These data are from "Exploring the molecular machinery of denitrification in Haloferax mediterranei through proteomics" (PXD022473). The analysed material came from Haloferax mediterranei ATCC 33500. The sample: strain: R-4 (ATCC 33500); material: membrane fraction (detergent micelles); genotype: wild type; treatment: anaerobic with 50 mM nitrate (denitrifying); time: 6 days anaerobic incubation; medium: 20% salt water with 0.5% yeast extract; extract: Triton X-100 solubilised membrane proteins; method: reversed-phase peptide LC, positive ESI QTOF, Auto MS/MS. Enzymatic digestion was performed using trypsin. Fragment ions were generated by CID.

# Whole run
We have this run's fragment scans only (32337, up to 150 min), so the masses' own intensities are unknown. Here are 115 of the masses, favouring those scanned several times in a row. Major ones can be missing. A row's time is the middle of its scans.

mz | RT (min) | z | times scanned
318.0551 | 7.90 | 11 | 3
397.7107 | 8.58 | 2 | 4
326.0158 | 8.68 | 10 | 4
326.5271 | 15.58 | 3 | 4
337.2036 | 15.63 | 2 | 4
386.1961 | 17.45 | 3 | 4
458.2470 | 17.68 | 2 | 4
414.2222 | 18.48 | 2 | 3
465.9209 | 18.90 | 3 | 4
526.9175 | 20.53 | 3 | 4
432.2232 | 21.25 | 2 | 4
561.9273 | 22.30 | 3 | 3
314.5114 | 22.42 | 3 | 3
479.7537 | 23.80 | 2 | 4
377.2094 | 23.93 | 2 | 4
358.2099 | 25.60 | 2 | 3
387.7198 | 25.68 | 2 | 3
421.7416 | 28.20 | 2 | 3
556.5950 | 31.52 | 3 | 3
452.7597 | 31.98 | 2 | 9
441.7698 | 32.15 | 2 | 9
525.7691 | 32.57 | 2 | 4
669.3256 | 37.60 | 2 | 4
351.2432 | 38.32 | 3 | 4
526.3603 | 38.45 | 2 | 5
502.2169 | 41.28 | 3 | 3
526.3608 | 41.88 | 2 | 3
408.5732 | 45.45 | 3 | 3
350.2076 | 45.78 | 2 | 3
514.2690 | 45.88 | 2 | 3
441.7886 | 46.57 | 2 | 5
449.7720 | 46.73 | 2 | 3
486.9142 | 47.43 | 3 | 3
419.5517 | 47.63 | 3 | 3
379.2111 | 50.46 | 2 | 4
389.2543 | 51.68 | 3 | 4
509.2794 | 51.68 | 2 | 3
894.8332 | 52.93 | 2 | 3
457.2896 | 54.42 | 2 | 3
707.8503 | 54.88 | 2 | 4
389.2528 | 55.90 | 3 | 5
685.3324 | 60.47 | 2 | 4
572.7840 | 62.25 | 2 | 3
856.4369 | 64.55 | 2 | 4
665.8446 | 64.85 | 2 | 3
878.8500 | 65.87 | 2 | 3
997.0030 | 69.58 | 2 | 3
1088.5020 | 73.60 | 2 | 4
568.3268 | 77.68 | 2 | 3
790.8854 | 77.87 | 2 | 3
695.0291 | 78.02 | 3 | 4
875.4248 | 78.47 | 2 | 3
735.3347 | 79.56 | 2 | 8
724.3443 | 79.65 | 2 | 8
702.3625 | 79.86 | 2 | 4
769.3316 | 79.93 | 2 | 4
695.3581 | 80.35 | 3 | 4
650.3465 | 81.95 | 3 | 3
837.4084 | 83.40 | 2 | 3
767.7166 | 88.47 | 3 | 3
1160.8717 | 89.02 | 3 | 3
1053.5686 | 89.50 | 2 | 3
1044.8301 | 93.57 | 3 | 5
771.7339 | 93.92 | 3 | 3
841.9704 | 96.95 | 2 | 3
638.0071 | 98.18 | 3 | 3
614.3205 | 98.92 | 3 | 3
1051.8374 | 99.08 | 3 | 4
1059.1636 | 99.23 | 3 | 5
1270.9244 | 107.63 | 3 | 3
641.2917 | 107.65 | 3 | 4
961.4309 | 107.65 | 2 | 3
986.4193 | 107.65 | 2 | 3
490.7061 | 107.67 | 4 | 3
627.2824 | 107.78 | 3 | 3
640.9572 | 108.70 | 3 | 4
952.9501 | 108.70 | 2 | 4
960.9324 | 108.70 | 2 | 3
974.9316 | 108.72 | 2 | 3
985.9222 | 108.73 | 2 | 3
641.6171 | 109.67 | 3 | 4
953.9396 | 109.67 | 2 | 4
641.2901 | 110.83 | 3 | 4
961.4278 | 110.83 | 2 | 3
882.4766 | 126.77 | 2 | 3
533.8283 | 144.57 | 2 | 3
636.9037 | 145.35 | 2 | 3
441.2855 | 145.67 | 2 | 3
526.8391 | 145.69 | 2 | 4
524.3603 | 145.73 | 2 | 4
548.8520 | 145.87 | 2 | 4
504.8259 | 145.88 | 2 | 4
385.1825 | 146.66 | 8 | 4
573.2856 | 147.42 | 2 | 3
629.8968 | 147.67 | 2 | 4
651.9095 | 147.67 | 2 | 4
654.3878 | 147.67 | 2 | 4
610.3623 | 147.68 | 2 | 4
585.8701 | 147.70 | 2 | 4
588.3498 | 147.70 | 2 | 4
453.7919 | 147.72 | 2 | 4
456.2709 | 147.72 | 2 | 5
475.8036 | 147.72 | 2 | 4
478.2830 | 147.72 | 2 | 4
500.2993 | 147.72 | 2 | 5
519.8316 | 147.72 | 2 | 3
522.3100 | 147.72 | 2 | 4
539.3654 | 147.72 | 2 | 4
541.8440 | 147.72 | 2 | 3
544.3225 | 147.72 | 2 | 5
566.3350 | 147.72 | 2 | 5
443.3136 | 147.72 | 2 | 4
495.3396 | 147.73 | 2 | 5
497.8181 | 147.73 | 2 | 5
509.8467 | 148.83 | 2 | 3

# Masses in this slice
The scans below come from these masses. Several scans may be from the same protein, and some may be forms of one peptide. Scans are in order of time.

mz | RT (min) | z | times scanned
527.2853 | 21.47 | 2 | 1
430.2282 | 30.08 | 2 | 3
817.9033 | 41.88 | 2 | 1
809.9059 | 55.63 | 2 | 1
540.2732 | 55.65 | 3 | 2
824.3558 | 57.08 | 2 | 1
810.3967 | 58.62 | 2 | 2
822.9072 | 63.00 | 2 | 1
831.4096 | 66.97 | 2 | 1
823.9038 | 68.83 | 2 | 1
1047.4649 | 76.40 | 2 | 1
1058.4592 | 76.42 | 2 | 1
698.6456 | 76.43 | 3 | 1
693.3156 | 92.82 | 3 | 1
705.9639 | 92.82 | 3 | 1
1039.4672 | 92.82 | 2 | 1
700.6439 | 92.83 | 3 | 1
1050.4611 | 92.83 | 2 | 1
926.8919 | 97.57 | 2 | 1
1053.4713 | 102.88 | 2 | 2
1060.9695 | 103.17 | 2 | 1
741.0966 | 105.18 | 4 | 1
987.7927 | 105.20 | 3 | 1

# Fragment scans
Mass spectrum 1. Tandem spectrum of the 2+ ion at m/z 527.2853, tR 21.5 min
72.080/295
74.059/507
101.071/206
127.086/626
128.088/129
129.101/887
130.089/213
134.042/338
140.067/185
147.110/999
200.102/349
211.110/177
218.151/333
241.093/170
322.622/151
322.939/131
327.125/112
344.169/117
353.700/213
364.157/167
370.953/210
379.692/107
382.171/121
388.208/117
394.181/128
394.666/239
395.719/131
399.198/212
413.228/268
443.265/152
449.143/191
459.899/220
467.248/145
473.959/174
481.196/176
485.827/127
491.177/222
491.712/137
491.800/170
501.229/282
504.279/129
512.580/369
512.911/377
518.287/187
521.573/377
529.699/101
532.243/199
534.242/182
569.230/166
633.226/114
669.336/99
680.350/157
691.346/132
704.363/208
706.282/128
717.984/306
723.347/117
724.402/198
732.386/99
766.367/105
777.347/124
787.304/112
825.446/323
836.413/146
Peak assignments: y1 +K at 147.110, y2 +A at 218.151, y6 at 724.402, y7 +T at 825.446, y7++ at 413.228, b6 at 723.347, b7 +L at 836.413, y1-H2O at 129.101, y1-NH3 at 130.089, b2-H2O at 211.110, precursor-H2O++ at 518.287, internal QHQ at 394.181, imm V at 72.080, imm T at 74.059, imm Q at 101.071
Sequences that fit:
1. [Formyl]-TVTQHQLAK: high
From: A-type ATP synthase subunit A (atpA, I3R1D1)

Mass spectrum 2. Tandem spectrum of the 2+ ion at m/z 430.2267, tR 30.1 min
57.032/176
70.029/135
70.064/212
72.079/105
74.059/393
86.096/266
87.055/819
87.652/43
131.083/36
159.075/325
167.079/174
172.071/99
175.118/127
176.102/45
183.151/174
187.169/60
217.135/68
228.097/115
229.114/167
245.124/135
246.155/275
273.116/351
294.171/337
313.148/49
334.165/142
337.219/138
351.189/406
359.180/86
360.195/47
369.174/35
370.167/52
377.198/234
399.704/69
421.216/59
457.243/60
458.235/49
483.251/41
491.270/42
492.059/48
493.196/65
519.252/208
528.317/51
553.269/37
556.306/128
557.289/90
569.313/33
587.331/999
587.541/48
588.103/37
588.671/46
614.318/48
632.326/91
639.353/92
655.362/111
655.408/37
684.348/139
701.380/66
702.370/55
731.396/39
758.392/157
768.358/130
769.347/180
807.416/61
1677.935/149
Peak assignments: y1 +R at 175.118, y2 +A at 246.155, y3 +M at 377.198, y5 +PL at 587.331, y5++ at 294.171, y6 +N at 701.380, y6++ at 351.189, y7 +G at 758.392, b2 +TG at 159.075, b3 +N at 273.116, b4 +P at 370.167, b5 +L at 483.251, y3-H2O at 359.180, y6-NH3 at 684.348, a1 at 74.059, a2 at 131.083, a3 at 245.124, precursor-H2O++ at 421.216, internal GN at 172.071, imm P at 70.064, imm L/I at 86.096, imm N at 87.055
Sequences that fit:
1. TGNPLMAR: very high
From: A-type ATP synthase subunit A (atpA, I3R1D1)

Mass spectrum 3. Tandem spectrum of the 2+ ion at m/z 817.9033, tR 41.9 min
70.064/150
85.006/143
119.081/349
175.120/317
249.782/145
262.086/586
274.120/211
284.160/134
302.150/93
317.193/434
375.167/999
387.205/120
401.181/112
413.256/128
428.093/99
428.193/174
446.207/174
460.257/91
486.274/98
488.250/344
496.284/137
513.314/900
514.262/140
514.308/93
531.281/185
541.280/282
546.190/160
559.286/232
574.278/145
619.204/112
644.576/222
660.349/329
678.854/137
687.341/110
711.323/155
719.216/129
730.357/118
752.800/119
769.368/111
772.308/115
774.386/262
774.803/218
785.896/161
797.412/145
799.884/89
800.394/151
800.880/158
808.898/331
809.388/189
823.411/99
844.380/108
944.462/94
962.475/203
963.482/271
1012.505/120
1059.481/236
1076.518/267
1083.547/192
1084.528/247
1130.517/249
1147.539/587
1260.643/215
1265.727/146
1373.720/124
Peak assignments: y1 +R at 175.120, y3 +AA at 317.193, y5 +PV at 513.314, y6 +M[Oxidation] at 660.349, y9 +TSN at 962.475, y10 +N at 1076.518, y11 +A at 1147.539, y11++ at 574.278, y12 +I at 1260.643, y13 +L at 1373.720, b2 +TC[Carbamidomethyl] at 262.086, b3 +L at 375.167, b4 +I at 488.250, b5 +A at 559.286, b7 +NT at 774.386, y5-NH3 at 496.284, y9-H2O at 944.462, y10-NH3 at 1059.481, y11-CH4SO at 1083.547, y11-NH3 at 1130.517, y13-NH3++ at 678.854, b5-H2O at 541.280, b8-NH3 at 844.380, a4 at 460.257, precursor-H2O++ at 808.898, precursor-NH3++ at 809.388, internal C[Carbamidomethyl]L at 274.120, internal C[Carbamidomethyl]LI at 387.205, imm P at 70.064
Sequences that fit:
1. TC[Carbamidomethyl]LIANTSNM[Oxidation]PVAAR: very high
From: A-type ATP synthase subunit A (atpA, I3R1D1)

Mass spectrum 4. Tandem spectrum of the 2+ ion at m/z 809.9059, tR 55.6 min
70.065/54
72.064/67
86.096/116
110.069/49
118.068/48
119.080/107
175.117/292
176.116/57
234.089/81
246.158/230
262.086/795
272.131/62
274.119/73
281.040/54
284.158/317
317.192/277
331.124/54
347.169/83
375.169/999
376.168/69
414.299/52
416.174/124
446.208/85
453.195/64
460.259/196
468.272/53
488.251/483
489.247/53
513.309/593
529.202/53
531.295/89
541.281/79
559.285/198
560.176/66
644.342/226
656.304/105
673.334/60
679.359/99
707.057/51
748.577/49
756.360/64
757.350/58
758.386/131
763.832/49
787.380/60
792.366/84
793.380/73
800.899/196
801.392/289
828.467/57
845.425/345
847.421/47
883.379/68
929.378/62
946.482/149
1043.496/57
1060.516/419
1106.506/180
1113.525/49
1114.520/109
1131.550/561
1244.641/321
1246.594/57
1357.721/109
Against scan 3, this peptide measures about 15.99 Da lighter. The peaks in common include that scan's b2, b3, b4, b5, y1, y3 and y5. Shifted by that mass: scan 3's y6 to 644.342, y9 to 946.482, y10 to 1060.516, y11 to 1131.550, y12 to 1244.641.
Peak assignments: y1 +R at 175.117, y2 +A at 246.158, y3 +A at 317.192, y5 +PV at 513.309, y6 +M at 644.342, y7 +N at 758.386, y8 +S at 845.425, y9 +T at 946.482, y10 +N at 1060.516, y11 +A at 1131.550, y12 +I at 1244.641, y13 +L at 1357.721, y13++ at 679.359, b2 +TC[Carbamidomethyl] at 262.086, b3 +L at 375.169, b4 +I at 488.251, b5 +A at 559.285, b6 +N at 673.334, b10 at 1106.506, y10-NH3 at 1043.496, y11-H2O at 1113.525, y11-NH3 at 1114.520, b5-H2O at 541.281, b6-NH3 at 656.304, b7-H2O at 756.360, b7-NH3 at 757.350, a2 at 234.089, a3 at 347.169, a4 at 460.259, a5 at 531.295, precursor-H2O++ at 800.899, precursor-NH3++ at 801.392, internal C[Carbamidomethyl]L at 274.119, imm P at 70.065, imm L/I at 86.096
Sequences that fit:
1. TC[Carbamidomethyl]LIANTSNMPVAAR: very high
From: A-type ATP synthase subunit A (atpA, I3R1D1)

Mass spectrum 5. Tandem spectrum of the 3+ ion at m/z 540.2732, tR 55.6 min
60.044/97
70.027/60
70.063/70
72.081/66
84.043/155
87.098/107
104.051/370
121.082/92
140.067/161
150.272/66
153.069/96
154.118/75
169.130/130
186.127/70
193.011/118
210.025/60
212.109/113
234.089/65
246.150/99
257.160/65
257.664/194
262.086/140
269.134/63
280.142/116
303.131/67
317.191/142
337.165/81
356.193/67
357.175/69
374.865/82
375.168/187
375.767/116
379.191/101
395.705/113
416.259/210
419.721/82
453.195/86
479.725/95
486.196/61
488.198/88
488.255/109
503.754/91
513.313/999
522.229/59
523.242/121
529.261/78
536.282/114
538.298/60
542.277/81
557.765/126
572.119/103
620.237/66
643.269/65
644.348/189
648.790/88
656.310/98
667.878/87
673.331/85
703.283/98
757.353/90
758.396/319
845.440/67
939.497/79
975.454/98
Same neutral mass as scan 4, at another charge and at about the same time. Shared peaks include scan 4's b2, b3, b4, b6, y3, y5, y6 and y7.
Peak assignments: y3 +AAR at 317.191, y4 +V at 416.259, y5 +P at 513.313, y5++ at 257.160, y6 +M at 644.348, y7 +N at 758.396, b2 +TC[Carbamidomethyl] at 262.086, b3 +L at 375.168, b4 +I at 488.255, b6 +AN at 673.331, b9 +TSN at 975.454, y11-NH3++ at 557.765, b6-NH3 at 656.310, b7-NH3 at 757.353, a2 at 234.089, internal NTS at 303.131, imm S at 60.044, imm P at 70.063, imm V at 72.081, imm M at 104.051
Sequences that fit:
1. TC[Carbamidomethyl]LIANTSNMPVAAR: very high
From: A-type ATP synthase subunit A (atpA, I3R1D1)

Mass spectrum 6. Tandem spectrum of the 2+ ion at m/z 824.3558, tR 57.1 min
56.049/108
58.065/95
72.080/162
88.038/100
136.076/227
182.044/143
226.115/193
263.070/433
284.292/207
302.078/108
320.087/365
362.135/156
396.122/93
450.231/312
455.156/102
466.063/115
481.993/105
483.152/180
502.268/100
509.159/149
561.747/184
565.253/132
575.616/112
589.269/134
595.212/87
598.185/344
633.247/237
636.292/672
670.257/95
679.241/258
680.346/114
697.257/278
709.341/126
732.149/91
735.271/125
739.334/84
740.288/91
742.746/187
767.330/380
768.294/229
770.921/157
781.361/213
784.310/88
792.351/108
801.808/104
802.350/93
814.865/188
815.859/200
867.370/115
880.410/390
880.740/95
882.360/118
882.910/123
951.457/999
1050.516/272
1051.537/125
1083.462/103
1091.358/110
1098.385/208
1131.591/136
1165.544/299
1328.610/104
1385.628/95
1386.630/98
Peak assignments: y4 at 450.231, y5 +D at 565.253, y6 +A at 636.292, y7 +M at 767.330, y8 +L at 880.410, y9 +A at 951.457, y10 +V at 1050.516, y11 +D at 1165.544, y12 +Y at 1328.610, y13 +G at 1385.628, b2 +DM[Oxidation] at 263.070, b3 +G at 320.087, b4 +Y at 483.152, b5 +D at 598.185, b6 +V at 697.257, b7 +A at 768.294, b10 +LMA at 1083.462, b3-H2O at 302.078, b6-CH4SO at 633.247, b6-H2O at 679.241, a1 at 88.038, a4 at 455.156, a7 at 740.288, precursor-CH4SO++ at 792.351, imm V at 72.080, imm Y at 136.076, y13 iso1 at 1386.630
Sequences that fit:
1. DM[Oxidation]GYDVALMADSTSR: very high
From: A-type ATP synthase subunit A (atpA, I3R1D1)

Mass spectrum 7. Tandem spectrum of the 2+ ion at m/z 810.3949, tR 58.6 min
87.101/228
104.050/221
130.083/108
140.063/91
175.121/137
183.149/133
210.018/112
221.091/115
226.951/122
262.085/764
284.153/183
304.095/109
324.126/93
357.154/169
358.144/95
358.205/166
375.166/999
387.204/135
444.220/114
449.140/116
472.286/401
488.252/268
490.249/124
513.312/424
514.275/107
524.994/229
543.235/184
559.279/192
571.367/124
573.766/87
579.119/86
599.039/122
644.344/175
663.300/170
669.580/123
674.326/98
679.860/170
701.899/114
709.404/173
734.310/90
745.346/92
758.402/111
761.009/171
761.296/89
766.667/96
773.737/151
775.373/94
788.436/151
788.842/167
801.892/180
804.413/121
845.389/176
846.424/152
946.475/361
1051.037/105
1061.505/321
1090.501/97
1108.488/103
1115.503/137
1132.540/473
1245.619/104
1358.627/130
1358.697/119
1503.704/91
Against scan 5, this peptide measures about 0.98 Da heavier. Recurring here: that scan's b2, b3, b4, y5, y6 and y7.
Peak assignments: y1 +R at 175.121, y5 at 513.312, y6 +M at 644.344, y7 +N at 758.402, y9 +TS at 946.475, y10 +N[Deamidated] at 1061.505, y11 +A at 1132.540, y12 +I at 1245.619, y13 +L at 1358.697, y13++ at 679.860, b2 +TC[Carbamidomethyl] at 262.085, b3 +L at 375.166, b4 +I at 488.252, b6 +AN[Deamidated] at 674.326, b7 +T at 775.373, y11-NH3 at 1115.503, b3-H2O at 357.154, precursor-NH3++ at 801.892, internal C[Carbamidomethyl]LI at 387.204, imm M at 104.050
Sequences that fit:
1. TC[Carbamidomethyl]LIAN[Deamidated]TSNMPVAAR: very high
From: A-type ATP synthase subunit A (atpA, I3R1D1)

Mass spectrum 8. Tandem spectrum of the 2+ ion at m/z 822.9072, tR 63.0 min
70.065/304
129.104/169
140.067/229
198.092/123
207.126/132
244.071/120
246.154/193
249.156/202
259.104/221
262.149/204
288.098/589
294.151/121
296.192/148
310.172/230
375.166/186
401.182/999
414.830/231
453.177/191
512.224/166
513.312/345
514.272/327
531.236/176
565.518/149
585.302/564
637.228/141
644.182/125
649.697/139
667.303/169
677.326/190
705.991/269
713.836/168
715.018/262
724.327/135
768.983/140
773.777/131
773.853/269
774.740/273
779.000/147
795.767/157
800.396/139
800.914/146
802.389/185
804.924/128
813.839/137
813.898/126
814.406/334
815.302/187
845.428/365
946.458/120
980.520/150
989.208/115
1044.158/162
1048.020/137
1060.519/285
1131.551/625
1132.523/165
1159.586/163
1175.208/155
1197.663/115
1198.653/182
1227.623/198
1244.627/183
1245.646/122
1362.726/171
Relative to scan 4, this peptide measures about 26.00 Da heavier. The peaks in common include that scan's y2, y5, y8, y10, y11 and y12. Moved by the same mass: that scan's b3 to 401.182, b5 to 585.302, b10 to 1132.523.
Peak assignments: y2 +AR at 246.154, y5 +PVA at 513.312, y8 +SNM at 845.428, y9 +T at 946.458, y10 +N at 1060.519, y11 +A at 1131.551, y12 +I at 1244.627, b2 +[Delta:H(2)C(2)]-TC[Carbamidomethyl] at 288.098, b3 +L at 401.182, b4 +I at 514.272, b5 +A at 585.302, b7 +NT at 800.396, b10 +SNM at 1132.523, y12-NH3 at 1227.623, precursor-H2O++ at 813.898, precursor-NH3++ at 814.406, imm P at 70.065
Sequences that fit:
1. [Delta:H(2)C(2)]-TC[Carbamidomethyl]LIANTSNMPVAAR: high
From: A-type ATP synthase subunit A (atpA, I3R1D1)

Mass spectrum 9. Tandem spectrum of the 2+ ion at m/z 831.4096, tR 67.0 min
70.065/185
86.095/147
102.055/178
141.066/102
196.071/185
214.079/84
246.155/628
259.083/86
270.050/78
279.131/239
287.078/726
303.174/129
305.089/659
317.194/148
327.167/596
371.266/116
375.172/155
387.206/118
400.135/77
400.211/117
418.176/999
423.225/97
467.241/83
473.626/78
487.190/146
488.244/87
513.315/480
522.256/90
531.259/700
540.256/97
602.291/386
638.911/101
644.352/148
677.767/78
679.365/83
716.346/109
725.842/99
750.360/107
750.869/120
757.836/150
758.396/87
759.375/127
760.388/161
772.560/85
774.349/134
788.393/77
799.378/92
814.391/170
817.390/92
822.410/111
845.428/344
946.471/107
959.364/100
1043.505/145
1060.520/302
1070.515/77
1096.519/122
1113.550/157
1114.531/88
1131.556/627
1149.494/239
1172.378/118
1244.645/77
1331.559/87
Compared with scan 5, this peptide measures about 43.01 Da heavier. The peaks in common include scan 5's y3, y5, y6 and y7. Shifted by that mass: scan 5's b2 to 305.089, b3 to 418.176, b4 to 531.259, b6 to 716.346.
Peak assignments: y2 +AR at 246.155, y3 +A at 317.194, y5 +PV at 513.315, y6 +M at 644.352, y7 +N at 758.396, y8 +S at 845.428, y8++ at 423.225, y9 +T at 946.471, y10 +N at 1060.520, y11 +A at 1131.556, y12 +I at 1244.645, y13++ +L at 679.365, y14++ +C[Carbamidomethyl] at 759.375, b2 +[Carbamyl]-TC[Carbamidomethyl] at 305.089, b3 +L at 418.176, b4 +I at 531.259, b5 +A at 602.291, b6 +N at 716.346, b7 +T at 817.390, b10 +SNM at 1149.494, y10-NH3 at 1043.505, y10-NH3++ at 522.256, y11-H2O at 1113.550, y11-NH3 at 1114.531, y14-NH3++ at 750.869, b2-H2O at 287.078, b7-H2O at 799.378, precursor-H2O++ at 822.410, internal C[Carbamidomethyl]LI at 387.206, imm P at 70.065, imm L/I at 86.095
Sequences that fit:
1. [Carbamyl]-TC[Carbamidomethyl]LIANTSNMPVAAR: high
From: A-type ATP synthase subunit A (atpA, I3R1D1)

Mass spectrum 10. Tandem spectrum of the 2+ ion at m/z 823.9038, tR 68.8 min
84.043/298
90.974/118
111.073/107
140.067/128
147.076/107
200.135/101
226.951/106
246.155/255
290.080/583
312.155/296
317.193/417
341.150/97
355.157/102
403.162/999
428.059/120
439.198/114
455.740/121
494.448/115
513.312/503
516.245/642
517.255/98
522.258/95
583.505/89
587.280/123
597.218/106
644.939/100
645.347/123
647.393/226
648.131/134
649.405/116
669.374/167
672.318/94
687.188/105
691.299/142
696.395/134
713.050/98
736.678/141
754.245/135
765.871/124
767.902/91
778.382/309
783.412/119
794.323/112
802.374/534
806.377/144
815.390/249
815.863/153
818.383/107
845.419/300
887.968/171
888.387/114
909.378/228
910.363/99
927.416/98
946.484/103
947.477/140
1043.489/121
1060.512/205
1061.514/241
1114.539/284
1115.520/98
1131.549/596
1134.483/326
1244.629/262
Compared with scan 5, this peptide measures about 28.00 Da heavier. Recurring here: scan 5's y3 and y5. Moved by the same mass: scan 5's b2 to 290.080, b3 to 403.162, b4 to 516.245.
Peak assignments: y2 +AR at 246.155, y3 +A at 317.193, y5 +PV at 513.312, y8 +SNM at 845.419, y9 +T at 946.484, y10 +N at 1060.512, y11 +A at 1131.549, y12 +I at 1244.629, b2 +[Formyl]-TC[Carbamidomethyl] at 290.080, b3 +L at 403.162, b4 +I at 516.245, b5 +A at 587.280, b7 +NT at 802.374, b10 +SNM at 1134.483, y10-NH3 at 1043.489, y11-NH3 at 1114.539, precursor-NH3++ at 815.390, y10 iso1 at 1061.514
Sequences that fit:
1. [Formyl]-TC[Carbamidomethyl]LIANTSNMPVAAR: high
From: A-type ATP synthase subunit A (atpA, I3R1D1)

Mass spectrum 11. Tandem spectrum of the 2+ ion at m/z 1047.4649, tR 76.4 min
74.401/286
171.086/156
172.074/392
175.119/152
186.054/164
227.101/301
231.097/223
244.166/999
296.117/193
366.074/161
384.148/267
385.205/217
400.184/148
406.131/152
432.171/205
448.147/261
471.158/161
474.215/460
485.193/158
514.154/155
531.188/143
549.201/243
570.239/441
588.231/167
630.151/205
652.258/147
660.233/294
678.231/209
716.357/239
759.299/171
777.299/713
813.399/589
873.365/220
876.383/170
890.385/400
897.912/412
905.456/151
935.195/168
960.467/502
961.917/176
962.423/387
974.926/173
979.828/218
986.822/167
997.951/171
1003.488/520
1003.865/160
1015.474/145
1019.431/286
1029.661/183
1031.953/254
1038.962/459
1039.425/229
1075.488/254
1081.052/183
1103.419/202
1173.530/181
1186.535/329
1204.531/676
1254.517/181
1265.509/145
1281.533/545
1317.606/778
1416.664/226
Peak assignments: y2 +PK at 244.166, y4 +DD at 474.215, y6 +EL at 716.357, y7 +P at 813.399, y8 +F at 960.467, y9 +D at 1075.488, y10 +E at 1204.531, y11 +I at 1317.606, y12 +V at 1416.664, y16++ at 961.917, b2 +GN at 172.074, b4 +EM[Oxidation] at 448.147, b5 +T at 549.201, b6 +E at 678.231, b7 +V at 777.299, b8 +I at 890.385, b9 +E at 1019.431, b11 +DF at 1281.533, y10-H2O at 1186.535, b4-CH4SO at 384.148, b5-CH4SO at 485.193, b5-H2O at 531.188, b6-H2O at 660.233, b7-H2O at 759.299, b8-NH3 at 873.365, precursor-NH3++ at 1038.962, internal PE at 227.101, internal TE at 231.097, internal PELDD at 570.239, y16++ iso1 at 962.423
Sequences that fit:
1. GNEM[Oxidation]TEVIEDFPELDDPK: very high
From: A-type ATP synthase subunit A (atpA, I3R1D1)

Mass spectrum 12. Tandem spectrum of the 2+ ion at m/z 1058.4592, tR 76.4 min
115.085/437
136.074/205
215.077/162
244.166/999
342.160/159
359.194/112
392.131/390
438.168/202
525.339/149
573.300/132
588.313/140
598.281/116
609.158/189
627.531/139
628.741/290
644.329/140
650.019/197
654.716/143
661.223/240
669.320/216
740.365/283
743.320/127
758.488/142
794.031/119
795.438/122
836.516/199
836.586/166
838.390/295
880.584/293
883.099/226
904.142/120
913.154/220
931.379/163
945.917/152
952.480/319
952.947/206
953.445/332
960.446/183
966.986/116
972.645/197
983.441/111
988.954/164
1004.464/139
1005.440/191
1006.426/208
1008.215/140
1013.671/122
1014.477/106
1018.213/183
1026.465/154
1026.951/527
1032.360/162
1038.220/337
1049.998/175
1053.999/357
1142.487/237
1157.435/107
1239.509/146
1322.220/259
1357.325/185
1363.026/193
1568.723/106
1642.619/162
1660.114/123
Peak assignments: no ion series assigned
Sequences that fit: none found

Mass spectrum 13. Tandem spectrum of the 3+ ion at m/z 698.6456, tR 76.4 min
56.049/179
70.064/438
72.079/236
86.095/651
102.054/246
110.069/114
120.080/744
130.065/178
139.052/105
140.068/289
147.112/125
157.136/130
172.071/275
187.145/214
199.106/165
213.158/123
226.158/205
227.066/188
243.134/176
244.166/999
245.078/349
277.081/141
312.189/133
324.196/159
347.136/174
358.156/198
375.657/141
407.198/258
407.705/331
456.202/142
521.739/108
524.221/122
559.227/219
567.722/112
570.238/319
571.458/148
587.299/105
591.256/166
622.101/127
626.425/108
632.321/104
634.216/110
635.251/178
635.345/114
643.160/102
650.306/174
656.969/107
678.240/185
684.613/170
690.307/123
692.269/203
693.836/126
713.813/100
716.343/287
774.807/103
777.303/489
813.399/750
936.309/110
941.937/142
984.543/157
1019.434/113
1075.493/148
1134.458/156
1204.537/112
The same neutral mass as scan 11, at another charge and at about the same time. Shared peaks include scan 11's b6, b7, b9, y2, y6, y7, y9 and y10.
Peak assignments: y1 +K at 147.112, y2 +P at 244.166, y5 +LDD at 587.299, y6 +E at 716.343, y7 +P at 813.399, y7++ at 407.198, y9 +DF at 1075.493, y10 +E at 1204.537, b2 +GN at 172.071, b6 at 678.240, b7 +V at 777.303, b9 +IE at 1019.434, b10 +D at 1134.458, y4-H2O at 456.202, y11-H2O++ at 650.306, internal VI at 213.158, internal ED-H2O at 227.066, internal IE at 243.134, internal ED at 245.078, internal PELDD at 570.238, imm P at 70.064, imm V at 72.079, imm L/I at 86.095, imm E at 102.054, imm F at 120.080
Sequences that fit:
1. GNEM[Oxidation]TEVIEDFPELDDPK: very high
From: A-type ATP synthase subunit A (atpA, I3R1D1)

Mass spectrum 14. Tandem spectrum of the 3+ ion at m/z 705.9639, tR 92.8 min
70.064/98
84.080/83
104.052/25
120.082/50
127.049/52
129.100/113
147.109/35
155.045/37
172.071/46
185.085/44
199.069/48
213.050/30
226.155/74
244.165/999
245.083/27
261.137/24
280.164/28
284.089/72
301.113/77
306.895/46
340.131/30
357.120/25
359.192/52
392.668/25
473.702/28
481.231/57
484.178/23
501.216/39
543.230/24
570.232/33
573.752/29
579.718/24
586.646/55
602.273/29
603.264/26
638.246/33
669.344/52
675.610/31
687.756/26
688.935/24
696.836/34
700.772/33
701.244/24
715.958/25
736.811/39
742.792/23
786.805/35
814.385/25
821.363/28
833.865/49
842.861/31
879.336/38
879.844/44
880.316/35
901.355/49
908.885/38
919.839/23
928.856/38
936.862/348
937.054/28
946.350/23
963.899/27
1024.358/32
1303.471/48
Peak assignments: y1 +K at 147.109, y2 +P at 244.165, y3 +D at 359.192, y14++ at 842.861, b2 +GN at 172.071, b3 +E at 301.113, b11 at 1303.471, y1-H2O at 129.100, y2-H2O at 226.155, y14-H2O++ at 833.865, y16-H2O++ at 963.899, b2-NH3 at 155.045, b3-NH3 at 284.089, b9-NH3 at 1024.358, imm P at 70.064, imm K-NH3 at 84.080, imm M at 104.052, imm F at 120.082
Sequences that fit:
1. GNEMTEVIEDFPELDDPK plus a calcium ion in place of two protons (+37.947 Da), site not determined: low
From: A-type ATP synthase subunit A (atpA, I3R1D1), if the peptide is right

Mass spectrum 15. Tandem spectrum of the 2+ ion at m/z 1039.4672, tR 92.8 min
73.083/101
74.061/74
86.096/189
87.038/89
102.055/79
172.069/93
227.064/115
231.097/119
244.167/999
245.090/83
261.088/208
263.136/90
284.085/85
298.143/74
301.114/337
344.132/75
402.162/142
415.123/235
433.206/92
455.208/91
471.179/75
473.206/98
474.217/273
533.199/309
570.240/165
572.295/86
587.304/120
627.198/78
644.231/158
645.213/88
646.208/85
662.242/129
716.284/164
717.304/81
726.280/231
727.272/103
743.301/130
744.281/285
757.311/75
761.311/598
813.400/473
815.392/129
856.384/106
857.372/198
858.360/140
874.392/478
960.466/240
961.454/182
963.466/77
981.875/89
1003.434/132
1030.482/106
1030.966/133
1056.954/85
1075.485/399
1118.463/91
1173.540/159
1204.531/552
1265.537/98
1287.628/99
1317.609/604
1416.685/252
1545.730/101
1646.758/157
Compared with scan 13, the neutral mass is about 16.00 Da lighter. The peaks in common include that scan's b2, y2, y5, y7, y9 and y10. Shifted by that mass: that scan's b6 to 662.242, b7 to 761.311, b9 to 1003.434, b10 to 1118.463.
Peak assignments: y2 +PK at 244.167, y4 +DD at 474.217, y5 +L at 587.304, y7 +PE at 813.400, y8 +F at 960.466, y9 +D at 1075.485, y10 +E at 1204.531, y11 +I at 1317.609, y12 +V at 1416.685, y13 +E at 1545.730, y14 +T at 1646.758, b2 +GN at 172.069, b3 +E at 301.114, b5 +MT at 533.199, b6 +E at 662.242, b7 +V at 761.311, b8 +I at 874.392, b9 +E at 1003.434, b10 +D at 1118.463, b11 +F at 1265.537, y14-NH3++ at 815.392, b3-NH3 at 284.085, b4-NH3 at 415.123, b6-H2O at 644.231, b6-NH3 at 645.213, b7-H2O at 743.301, b7-NH3 at 744.281, b8-H2O at 856.384, b8-NH3 at 857.372, precursor-NH3++ at 1030.966, internal TE at 231.097, internal EM at 261.088, internal PELD at 455.208, internal PELDD at 570.240, imm T at 74.061, imm L/I at 86.096, imm E at 102.055
Sequences that fit:
1. GNEMTEVIEDFPELDDPK: very high
From: A-type ATP synthase subunit A (atpA, I3R1D1)

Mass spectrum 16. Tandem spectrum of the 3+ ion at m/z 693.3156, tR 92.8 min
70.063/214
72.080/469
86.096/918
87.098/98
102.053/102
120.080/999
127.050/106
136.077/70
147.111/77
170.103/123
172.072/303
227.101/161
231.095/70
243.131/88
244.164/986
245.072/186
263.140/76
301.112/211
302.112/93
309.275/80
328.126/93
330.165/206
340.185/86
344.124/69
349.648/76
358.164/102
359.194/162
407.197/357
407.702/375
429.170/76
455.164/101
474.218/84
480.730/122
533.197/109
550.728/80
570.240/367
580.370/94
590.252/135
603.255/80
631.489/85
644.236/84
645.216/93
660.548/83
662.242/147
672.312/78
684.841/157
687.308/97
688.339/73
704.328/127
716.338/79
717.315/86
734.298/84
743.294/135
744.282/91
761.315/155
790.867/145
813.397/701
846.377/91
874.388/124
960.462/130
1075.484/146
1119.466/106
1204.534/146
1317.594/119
Same neutral mass as scan 15, at another charge and at about the same time. Shared peaks include scan 15's b8, y2, y4, y7, y8, y9, y10 and y11.
Peak assignments: y1 +K at 147.111, y2 +P at 244.164, y3 +D at 359.194, y4 +D at 474.218, y6 +EL at 716.338, y7 +P at 813.397, y7++ at 407.197, y8 +F at 960.462, y8++ at 480.730, y9 +D at 1075.484, y10 +E at 1204.534, y11 +I at 1317.594, b2 +GN at 172.072, b3 +E at 301.112, b5 +MT at 533.197, b6 +E at 662.242, b7 +V at 761.315, b8 +I at 874.388, b6-H2O at 644.236, b6-NH3 at 645.216, b7-H2O at 743.294, b7-NH3 at 744.282, precursor-H2O+++ at 687.308, internal PE at 227.101, internal TE at 231.095, internal IE at 243.131, internal TEV at 330.165, internal PEL at 340.185, internal PELDD at 570.240, imm P at 70.063, imm V at 72.080, imm L/I at 86.096, imm E at 102.053, imm F at 120.080, imm L/I iso1 at 87.098, y7++ iso1 at 407.702
Sequences that fit:
1. GNEMTEVIEDFPELDDPK: very high
From: A-type ATP synthase subunit A (atpA, I3R1D1)

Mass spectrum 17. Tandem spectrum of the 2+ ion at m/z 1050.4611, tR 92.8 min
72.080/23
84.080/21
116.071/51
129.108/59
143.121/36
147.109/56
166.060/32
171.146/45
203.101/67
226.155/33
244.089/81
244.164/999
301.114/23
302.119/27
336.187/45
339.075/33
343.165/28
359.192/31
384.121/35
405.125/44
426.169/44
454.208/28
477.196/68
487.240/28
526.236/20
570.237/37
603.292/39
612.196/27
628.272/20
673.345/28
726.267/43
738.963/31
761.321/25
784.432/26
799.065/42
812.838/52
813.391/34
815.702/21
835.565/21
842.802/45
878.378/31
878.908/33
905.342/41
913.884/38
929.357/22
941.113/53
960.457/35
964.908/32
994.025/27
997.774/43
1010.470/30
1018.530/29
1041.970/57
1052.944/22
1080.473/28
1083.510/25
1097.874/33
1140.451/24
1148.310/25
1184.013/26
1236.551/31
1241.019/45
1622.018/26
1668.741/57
Peak assignments: y1 +K at 147.109, y2 +P at 244.164, y3 +D at 359.192, y7 at 813.391, y8 +F at 960.457, y14 at 1668.741, y16++ +EM at 964.908, b3 +GNE at 301.114, b7 at 761.321, b10 +IE[Cation:Na]D at 1140.451, y2-H2O at 226.155, internal PELDD at 570.237, imm V at 72.080, imm K-NH3 at 84.080
Sequences that fit:
1. GNEMTEVIEDFPELDDPK, carrying a sodium ion in place of a proton (+21.982 Da) at an undetermined site: low
From: A-type ATP synthase subunit A (atpA, I3R1D1), if the peptide is right

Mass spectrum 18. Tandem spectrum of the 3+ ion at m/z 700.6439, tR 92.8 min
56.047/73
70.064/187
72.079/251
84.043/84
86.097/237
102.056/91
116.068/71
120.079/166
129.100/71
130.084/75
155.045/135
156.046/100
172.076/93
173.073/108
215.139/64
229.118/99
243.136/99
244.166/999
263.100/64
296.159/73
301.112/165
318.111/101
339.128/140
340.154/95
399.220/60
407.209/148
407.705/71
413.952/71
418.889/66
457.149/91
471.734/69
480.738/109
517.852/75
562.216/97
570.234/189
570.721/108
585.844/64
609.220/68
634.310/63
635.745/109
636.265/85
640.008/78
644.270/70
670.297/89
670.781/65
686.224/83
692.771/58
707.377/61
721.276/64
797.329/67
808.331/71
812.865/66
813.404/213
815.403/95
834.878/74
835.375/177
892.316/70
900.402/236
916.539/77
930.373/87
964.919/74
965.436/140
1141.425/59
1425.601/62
Peak assignments: y2 +PK at 244.166, y7 at 813.404, y7++ at 407.209, y8++ +F at 480.738, y11++ +IE[Cation:Na]D at 670.297, y14++ +TEV at 834.878, y15++ +M at 900.402, y16++ +E at 964.919, b3 +GNE at 301.112, y1-H2O at 129.100, y1-NH3 at 130.084, y8-H2O++ at 471.734, b2-NH3 at 155.045, internal EV at 229.118, internal DF at 263.100, imm P at 70.064, imm V at 72.079, imm E-H2O at 84.043, imm L/I at 86.097, imm E at 102.056, imm F at 120.079
Sequences that fit:
1. GNEMTEVIEDFPELDDPK and a sodium ion in place of a proton (+21.982 Da), position not fixed by the fragments: low
From: A-type ATP synthase subunit A (atpA, I3R1D1), if the peptide is right

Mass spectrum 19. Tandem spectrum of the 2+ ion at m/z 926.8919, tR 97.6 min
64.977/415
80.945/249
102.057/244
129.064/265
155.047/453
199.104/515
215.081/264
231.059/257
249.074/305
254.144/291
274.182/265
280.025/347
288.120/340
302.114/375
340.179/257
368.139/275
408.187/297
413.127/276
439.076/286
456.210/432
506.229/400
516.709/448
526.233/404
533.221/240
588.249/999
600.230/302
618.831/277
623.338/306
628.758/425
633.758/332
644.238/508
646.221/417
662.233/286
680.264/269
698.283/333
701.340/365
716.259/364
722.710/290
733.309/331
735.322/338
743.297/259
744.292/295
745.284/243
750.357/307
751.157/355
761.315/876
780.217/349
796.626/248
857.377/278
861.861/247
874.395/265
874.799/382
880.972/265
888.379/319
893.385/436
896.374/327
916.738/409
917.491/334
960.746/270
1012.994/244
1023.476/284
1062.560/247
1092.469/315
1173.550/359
Relative to scan 15, the neutral mass is about 225.15 Da lighter. Shared peaks include that scan's b6, b7 and b8. Shifted by that mass: that scan's y4 to 249.074 (y2 here), y7 to 588.249 (y5 here), y8 to 735.322 (y6 here), y11 to 1092.469 (y9 here).
Peak assignments: y2 +DD at 249.074, y5 +PEL at 588.249, y6 +F at 735.322, y9 +IED at 1092.469, b6 at 662.233, b7 +V at 761.315, b8 +I at 874.395, y2-H2O at 231.059, y10-H2O at 1173.550, b2-NH3 at 155.047, b6-H2O at 644.238, b7-H2O at 743.297, b7-NH3 at 744.292, b8-NH3 at 857.377
Sequences that fit:
1. GNEMTEVIEDFPELDD: high
From: A-type ATP synthase subunit A (atpA, I3R1D1)

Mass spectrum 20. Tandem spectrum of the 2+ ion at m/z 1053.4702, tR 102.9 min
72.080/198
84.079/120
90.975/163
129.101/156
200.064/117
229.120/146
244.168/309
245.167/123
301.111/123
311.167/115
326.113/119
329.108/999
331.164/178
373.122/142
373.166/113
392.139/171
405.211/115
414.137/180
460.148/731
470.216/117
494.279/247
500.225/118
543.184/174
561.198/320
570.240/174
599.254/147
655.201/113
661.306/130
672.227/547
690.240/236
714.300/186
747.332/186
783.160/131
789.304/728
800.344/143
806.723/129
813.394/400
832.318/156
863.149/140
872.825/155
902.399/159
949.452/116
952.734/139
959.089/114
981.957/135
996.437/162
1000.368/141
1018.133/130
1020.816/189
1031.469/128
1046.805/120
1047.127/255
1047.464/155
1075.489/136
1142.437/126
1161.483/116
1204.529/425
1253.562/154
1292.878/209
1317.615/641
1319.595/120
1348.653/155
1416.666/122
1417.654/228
Relative to scan 16, the neutral mass is about 28.00 Da heavier. Recurring here: that scan's y7, y9, y10 and y11. Moved by the same mass: scan 16's b3 to 329.108, b5 to 561.198, b6 to 690.240, b7 to 789.304.
Peak assignments: y7 at 813.394, y9 +DF at 1075.489, y10 +E at 1204.529, y11 +I at 1317.615, b2 +[Formyl]-GN at 200.064, b3 +E at 329.108, b4 +M at 460.148, b5 +T at 561.198, b6 +E at 690.240, b7 +V at 789.304, y1-H2O at 129.101, b5-H2O at 543.184, b6-H2O at 672.227, a3 at 301.111, internal PELDD at 570.240, imm V at 72.080, imm K-NH3 at 84.079
Sequences that fit:
1. [Formyl]-GNEMTEVIEDFPELDDPK: high
From: A-type ATP synthase subunit A (atpA, I3R1D1)

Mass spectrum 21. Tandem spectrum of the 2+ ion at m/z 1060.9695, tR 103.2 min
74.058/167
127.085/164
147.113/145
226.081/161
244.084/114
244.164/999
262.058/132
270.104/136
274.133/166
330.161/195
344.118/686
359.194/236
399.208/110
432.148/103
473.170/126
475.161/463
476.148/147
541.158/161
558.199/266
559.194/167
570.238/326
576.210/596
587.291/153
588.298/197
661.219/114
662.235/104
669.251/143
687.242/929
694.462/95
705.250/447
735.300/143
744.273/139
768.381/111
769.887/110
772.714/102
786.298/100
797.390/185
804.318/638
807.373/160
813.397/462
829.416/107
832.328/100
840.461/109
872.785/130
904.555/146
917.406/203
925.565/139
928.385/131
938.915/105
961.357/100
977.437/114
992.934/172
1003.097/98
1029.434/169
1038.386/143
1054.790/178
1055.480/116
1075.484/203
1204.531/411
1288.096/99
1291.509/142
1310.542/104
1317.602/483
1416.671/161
Relative to scan 16, this peptide measures about 43.00 Da heavier. Recurring here: that scan's y1, y2, y3, y7, y9, y10 and y11. Moved by the same mass: scan 16's b3 to 344.118, b5 to 576.210, b6 to 705.250, b7 to 804.318, b8 to 917.406.
Peak assignments: y1 +K at 147.113, y2 +P at 244.164, y3 +D at 359.194, y7 at 813.397, y9 +DF at 1075.484, y10 +E at 1204.531, y11 +I at 1317.602, y12 +V at 1416.671, b3 +[Carbamyl]-GNE at 344.118, b4 +M at 475.161, b5 +T at 576.210, b6 +E at 705.250, b7 +V at 804.318, b8 +I at 917.406, b5-H2O at 558.199, b6-H2O at 687.242, b7-H2O at 786.298, b9-NH3 at 1029.434, b11-NH3 at 1291.509, internal PELDD at 570.238, imm T at 74.058
Sequences that fit:
1. [Carbamyl]-GNEMTEVIEDFPELDDPK: high
From: A-type ATP synthase subunit A (atpA, I3R1D1)

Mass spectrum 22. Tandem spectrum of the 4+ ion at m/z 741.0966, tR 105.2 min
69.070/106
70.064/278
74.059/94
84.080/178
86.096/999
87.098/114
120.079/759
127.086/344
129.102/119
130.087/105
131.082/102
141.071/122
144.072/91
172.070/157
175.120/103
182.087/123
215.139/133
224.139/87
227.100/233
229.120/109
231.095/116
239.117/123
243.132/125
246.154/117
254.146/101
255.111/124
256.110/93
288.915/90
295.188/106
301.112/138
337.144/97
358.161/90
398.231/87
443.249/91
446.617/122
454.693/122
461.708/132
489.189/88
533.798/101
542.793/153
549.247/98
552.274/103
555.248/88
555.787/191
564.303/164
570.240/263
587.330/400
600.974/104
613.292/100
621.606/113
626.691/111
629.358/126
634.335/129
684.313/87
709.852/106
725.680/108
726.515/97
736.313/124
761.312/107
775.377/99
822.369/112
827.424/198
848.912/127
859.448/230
Peak assignments: y1 +R at 175.120, y2 +A at 246.154, y5 +PLM at 587.330, y8 +TGN at 859.448, y10++ +PK[Carbamyl] at 564.303, y15++ at 848.912, b2 +GN at 172.070, b3 +E at 301.112, b7 at 761.312, y10-NH3++ at 555.787, y11-NH3++ at 613.292, internal IED at 358.161, internal TEVI at 443.249, internal PELDD at 570.240, imm P at 70.064, imm T at 74.059, imm L/I at 86.096, imm F at 120.079, imm L/I iso1 at 87.098
Sequences that fit:
1. GNEMTEVIEDFPELDDPK[Carbamyl]TGNPLMAR: very low
From: A-type ATP synthase subunit A (atpA, I3R1D1), if the peptide is right

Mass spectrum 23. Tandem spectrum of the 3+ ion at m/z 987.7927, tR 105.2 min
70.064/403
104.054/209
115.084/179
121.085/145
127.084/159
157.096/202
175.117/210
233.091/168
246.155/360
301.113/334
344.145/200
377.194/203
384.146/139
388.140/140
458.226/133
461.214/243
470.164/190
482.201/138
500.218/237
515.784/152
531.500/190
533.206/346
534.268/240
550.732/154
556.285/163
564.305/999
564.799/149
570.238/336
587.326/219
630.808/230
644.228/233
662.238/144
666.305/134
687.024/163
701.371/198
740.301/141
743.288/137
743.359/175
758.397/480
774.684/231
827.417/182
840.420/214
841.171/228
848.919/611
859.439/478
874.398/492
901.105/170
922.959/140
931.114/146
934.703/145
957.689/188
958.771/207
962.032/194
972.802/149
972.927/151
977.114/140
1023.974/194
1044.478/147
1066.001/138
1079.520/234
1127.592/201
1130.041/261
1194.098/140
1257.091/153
Compared with scan 16, this peptide measures about 883.43 Da heavier. Shared peaks include that scan's b3, b5, b6 and b8. Moved by the same mass, divided by the ion's charge: scan 16's y2 to 1127.592 (y10 here), y7++ to 848.919 (y15++ here).
Peak assignments: y1 +R at 175.117, y2 +A at 246.155, y3 +M at 377.194, y5 +PL at 587.326, y6 +N at 701.371, y7 +G at 758.397, y8 +T at 859.439, y9++ +K[Carbamyl] at 515.784, y10 +P at 1127.592, y10++ at 564.305, y15++ at 848.919, y18++ +EDF at 1044.478, b3 +GNE at 301.113, b5 +MT at 533.206, b6 +E at 662.238, b8 +VI at 874.398, y15-NH3++ at 840.420, y22-NH3++ at 1257.091, b6-H2O at 644.228, b7-H2O at 743.288, internal LDD at 344.145, internal PELDD at 570.238, imm P at 70.064, imm M at 104.054
Sequences that fit:
1. GNEMTEVIEDFPELDDPK[Carbamyl]TGNPLMAR: high
From: A-type ATP synthase subunit A (atpA, I3R1D1)

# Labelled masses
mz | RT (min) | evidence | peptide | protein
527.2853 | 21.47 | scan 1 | [Formyl]-TVTQHQLAK | atpA
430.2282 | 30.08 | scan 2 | TGNPLMAR | atpA
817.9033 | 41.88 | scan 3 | TC[Carbamidomethyl]LIANTSNM[Oxidation]PVAAR | atpA
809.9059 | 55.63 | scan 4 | TC[Carbamidomethyl]LIANTSNMPVAAR | atpA
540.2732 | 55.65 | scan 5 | TC[Carbamidomethyl]LIANTSNMPVAAR | atpA
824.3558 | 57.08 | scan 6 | DM[Oxidation]GYDVALMADSTSR | atpA
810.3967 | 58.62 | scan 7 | TC[Carbamidomethyl]LIAN[Deamidated]TSNMPVAAR | atpA
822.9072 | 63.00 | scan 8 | [Delta:H(2)C(2)]-TC[Carbamidomethyl]LIANTSNMPVAAR | atpA
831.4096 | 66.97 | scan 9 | [Carbamyl]-TC[Carbamidomethyl]LIANTSNMPVAAR | atpA
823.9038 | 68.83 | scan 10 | [Formyl]-TC[Carbamidomethyl]LIANTSNMPVAAR | atpA
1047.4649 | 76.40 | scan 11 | GNEM[Oxidation]TEVIEDFPELDDPK | atpA
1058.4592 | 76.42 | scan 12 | unlabelled | -
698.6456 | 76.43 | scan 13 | GNEM[Oxidation]TEVIEDFPELDDPK | atpA
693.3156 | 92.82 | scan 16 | GNEMTEVIEDFPELDDPK | atpA
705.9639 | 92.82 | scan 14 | GNEMTEVIEDFPELDDPK and a calcium ion in place of two protons (+37.947 Da), position not fixed by the fragments (only a guess) | atpA, if the peptide is right
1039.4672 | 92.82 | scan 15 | GNEMTEVIEDFPELDDPK | atpA
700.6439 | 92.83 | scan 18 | GNEMTEVIEDFPELDDPK and a sodium ion in place of a proton (+21.982 Da), position not fixed by the fragments (only a guess) | atpA, if the peptide is right
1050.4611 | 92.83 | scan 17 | GNEMTEVIEDFPELDDPK with a sodium ion in place of a proton (+21.982 Da) (unlocalised) (only a guess) | atpA, if the peptide is right
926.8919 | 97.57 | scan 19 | GNEMTEVIEDFPELDD | atpA
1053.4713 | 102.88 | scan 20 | [Formyl]-GNEMTEVIEDFPELDDPK | atpA
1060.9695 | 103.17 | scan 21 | [Carbamyl]-GNEMTEVIEDFPELDDPK | atpA
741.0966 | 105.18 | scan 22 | GNEMTEVIEDFPELDDPK[Carbamyl]TGNPLMAR (only a guess) | atpA, if the peptide is right
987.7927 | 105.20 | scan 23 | GNEMTEVIEDFPELDDPK[Carbamyl]TGNPLMAR | atpA

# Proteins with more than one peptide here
- Scans 1, 2, 3, 4, 5, 6, 7, 8, 9, 10, 11, 13, 15, 16, 19, 20, 21 and 23: 7 peptides of A-type ATP synthase subunit A (atpA, I3R1D1). These scans cover residues 245-253, 269-309 and 325-339 of its 586 residues. Scans 14, 17, 18 and 22 may belong here too.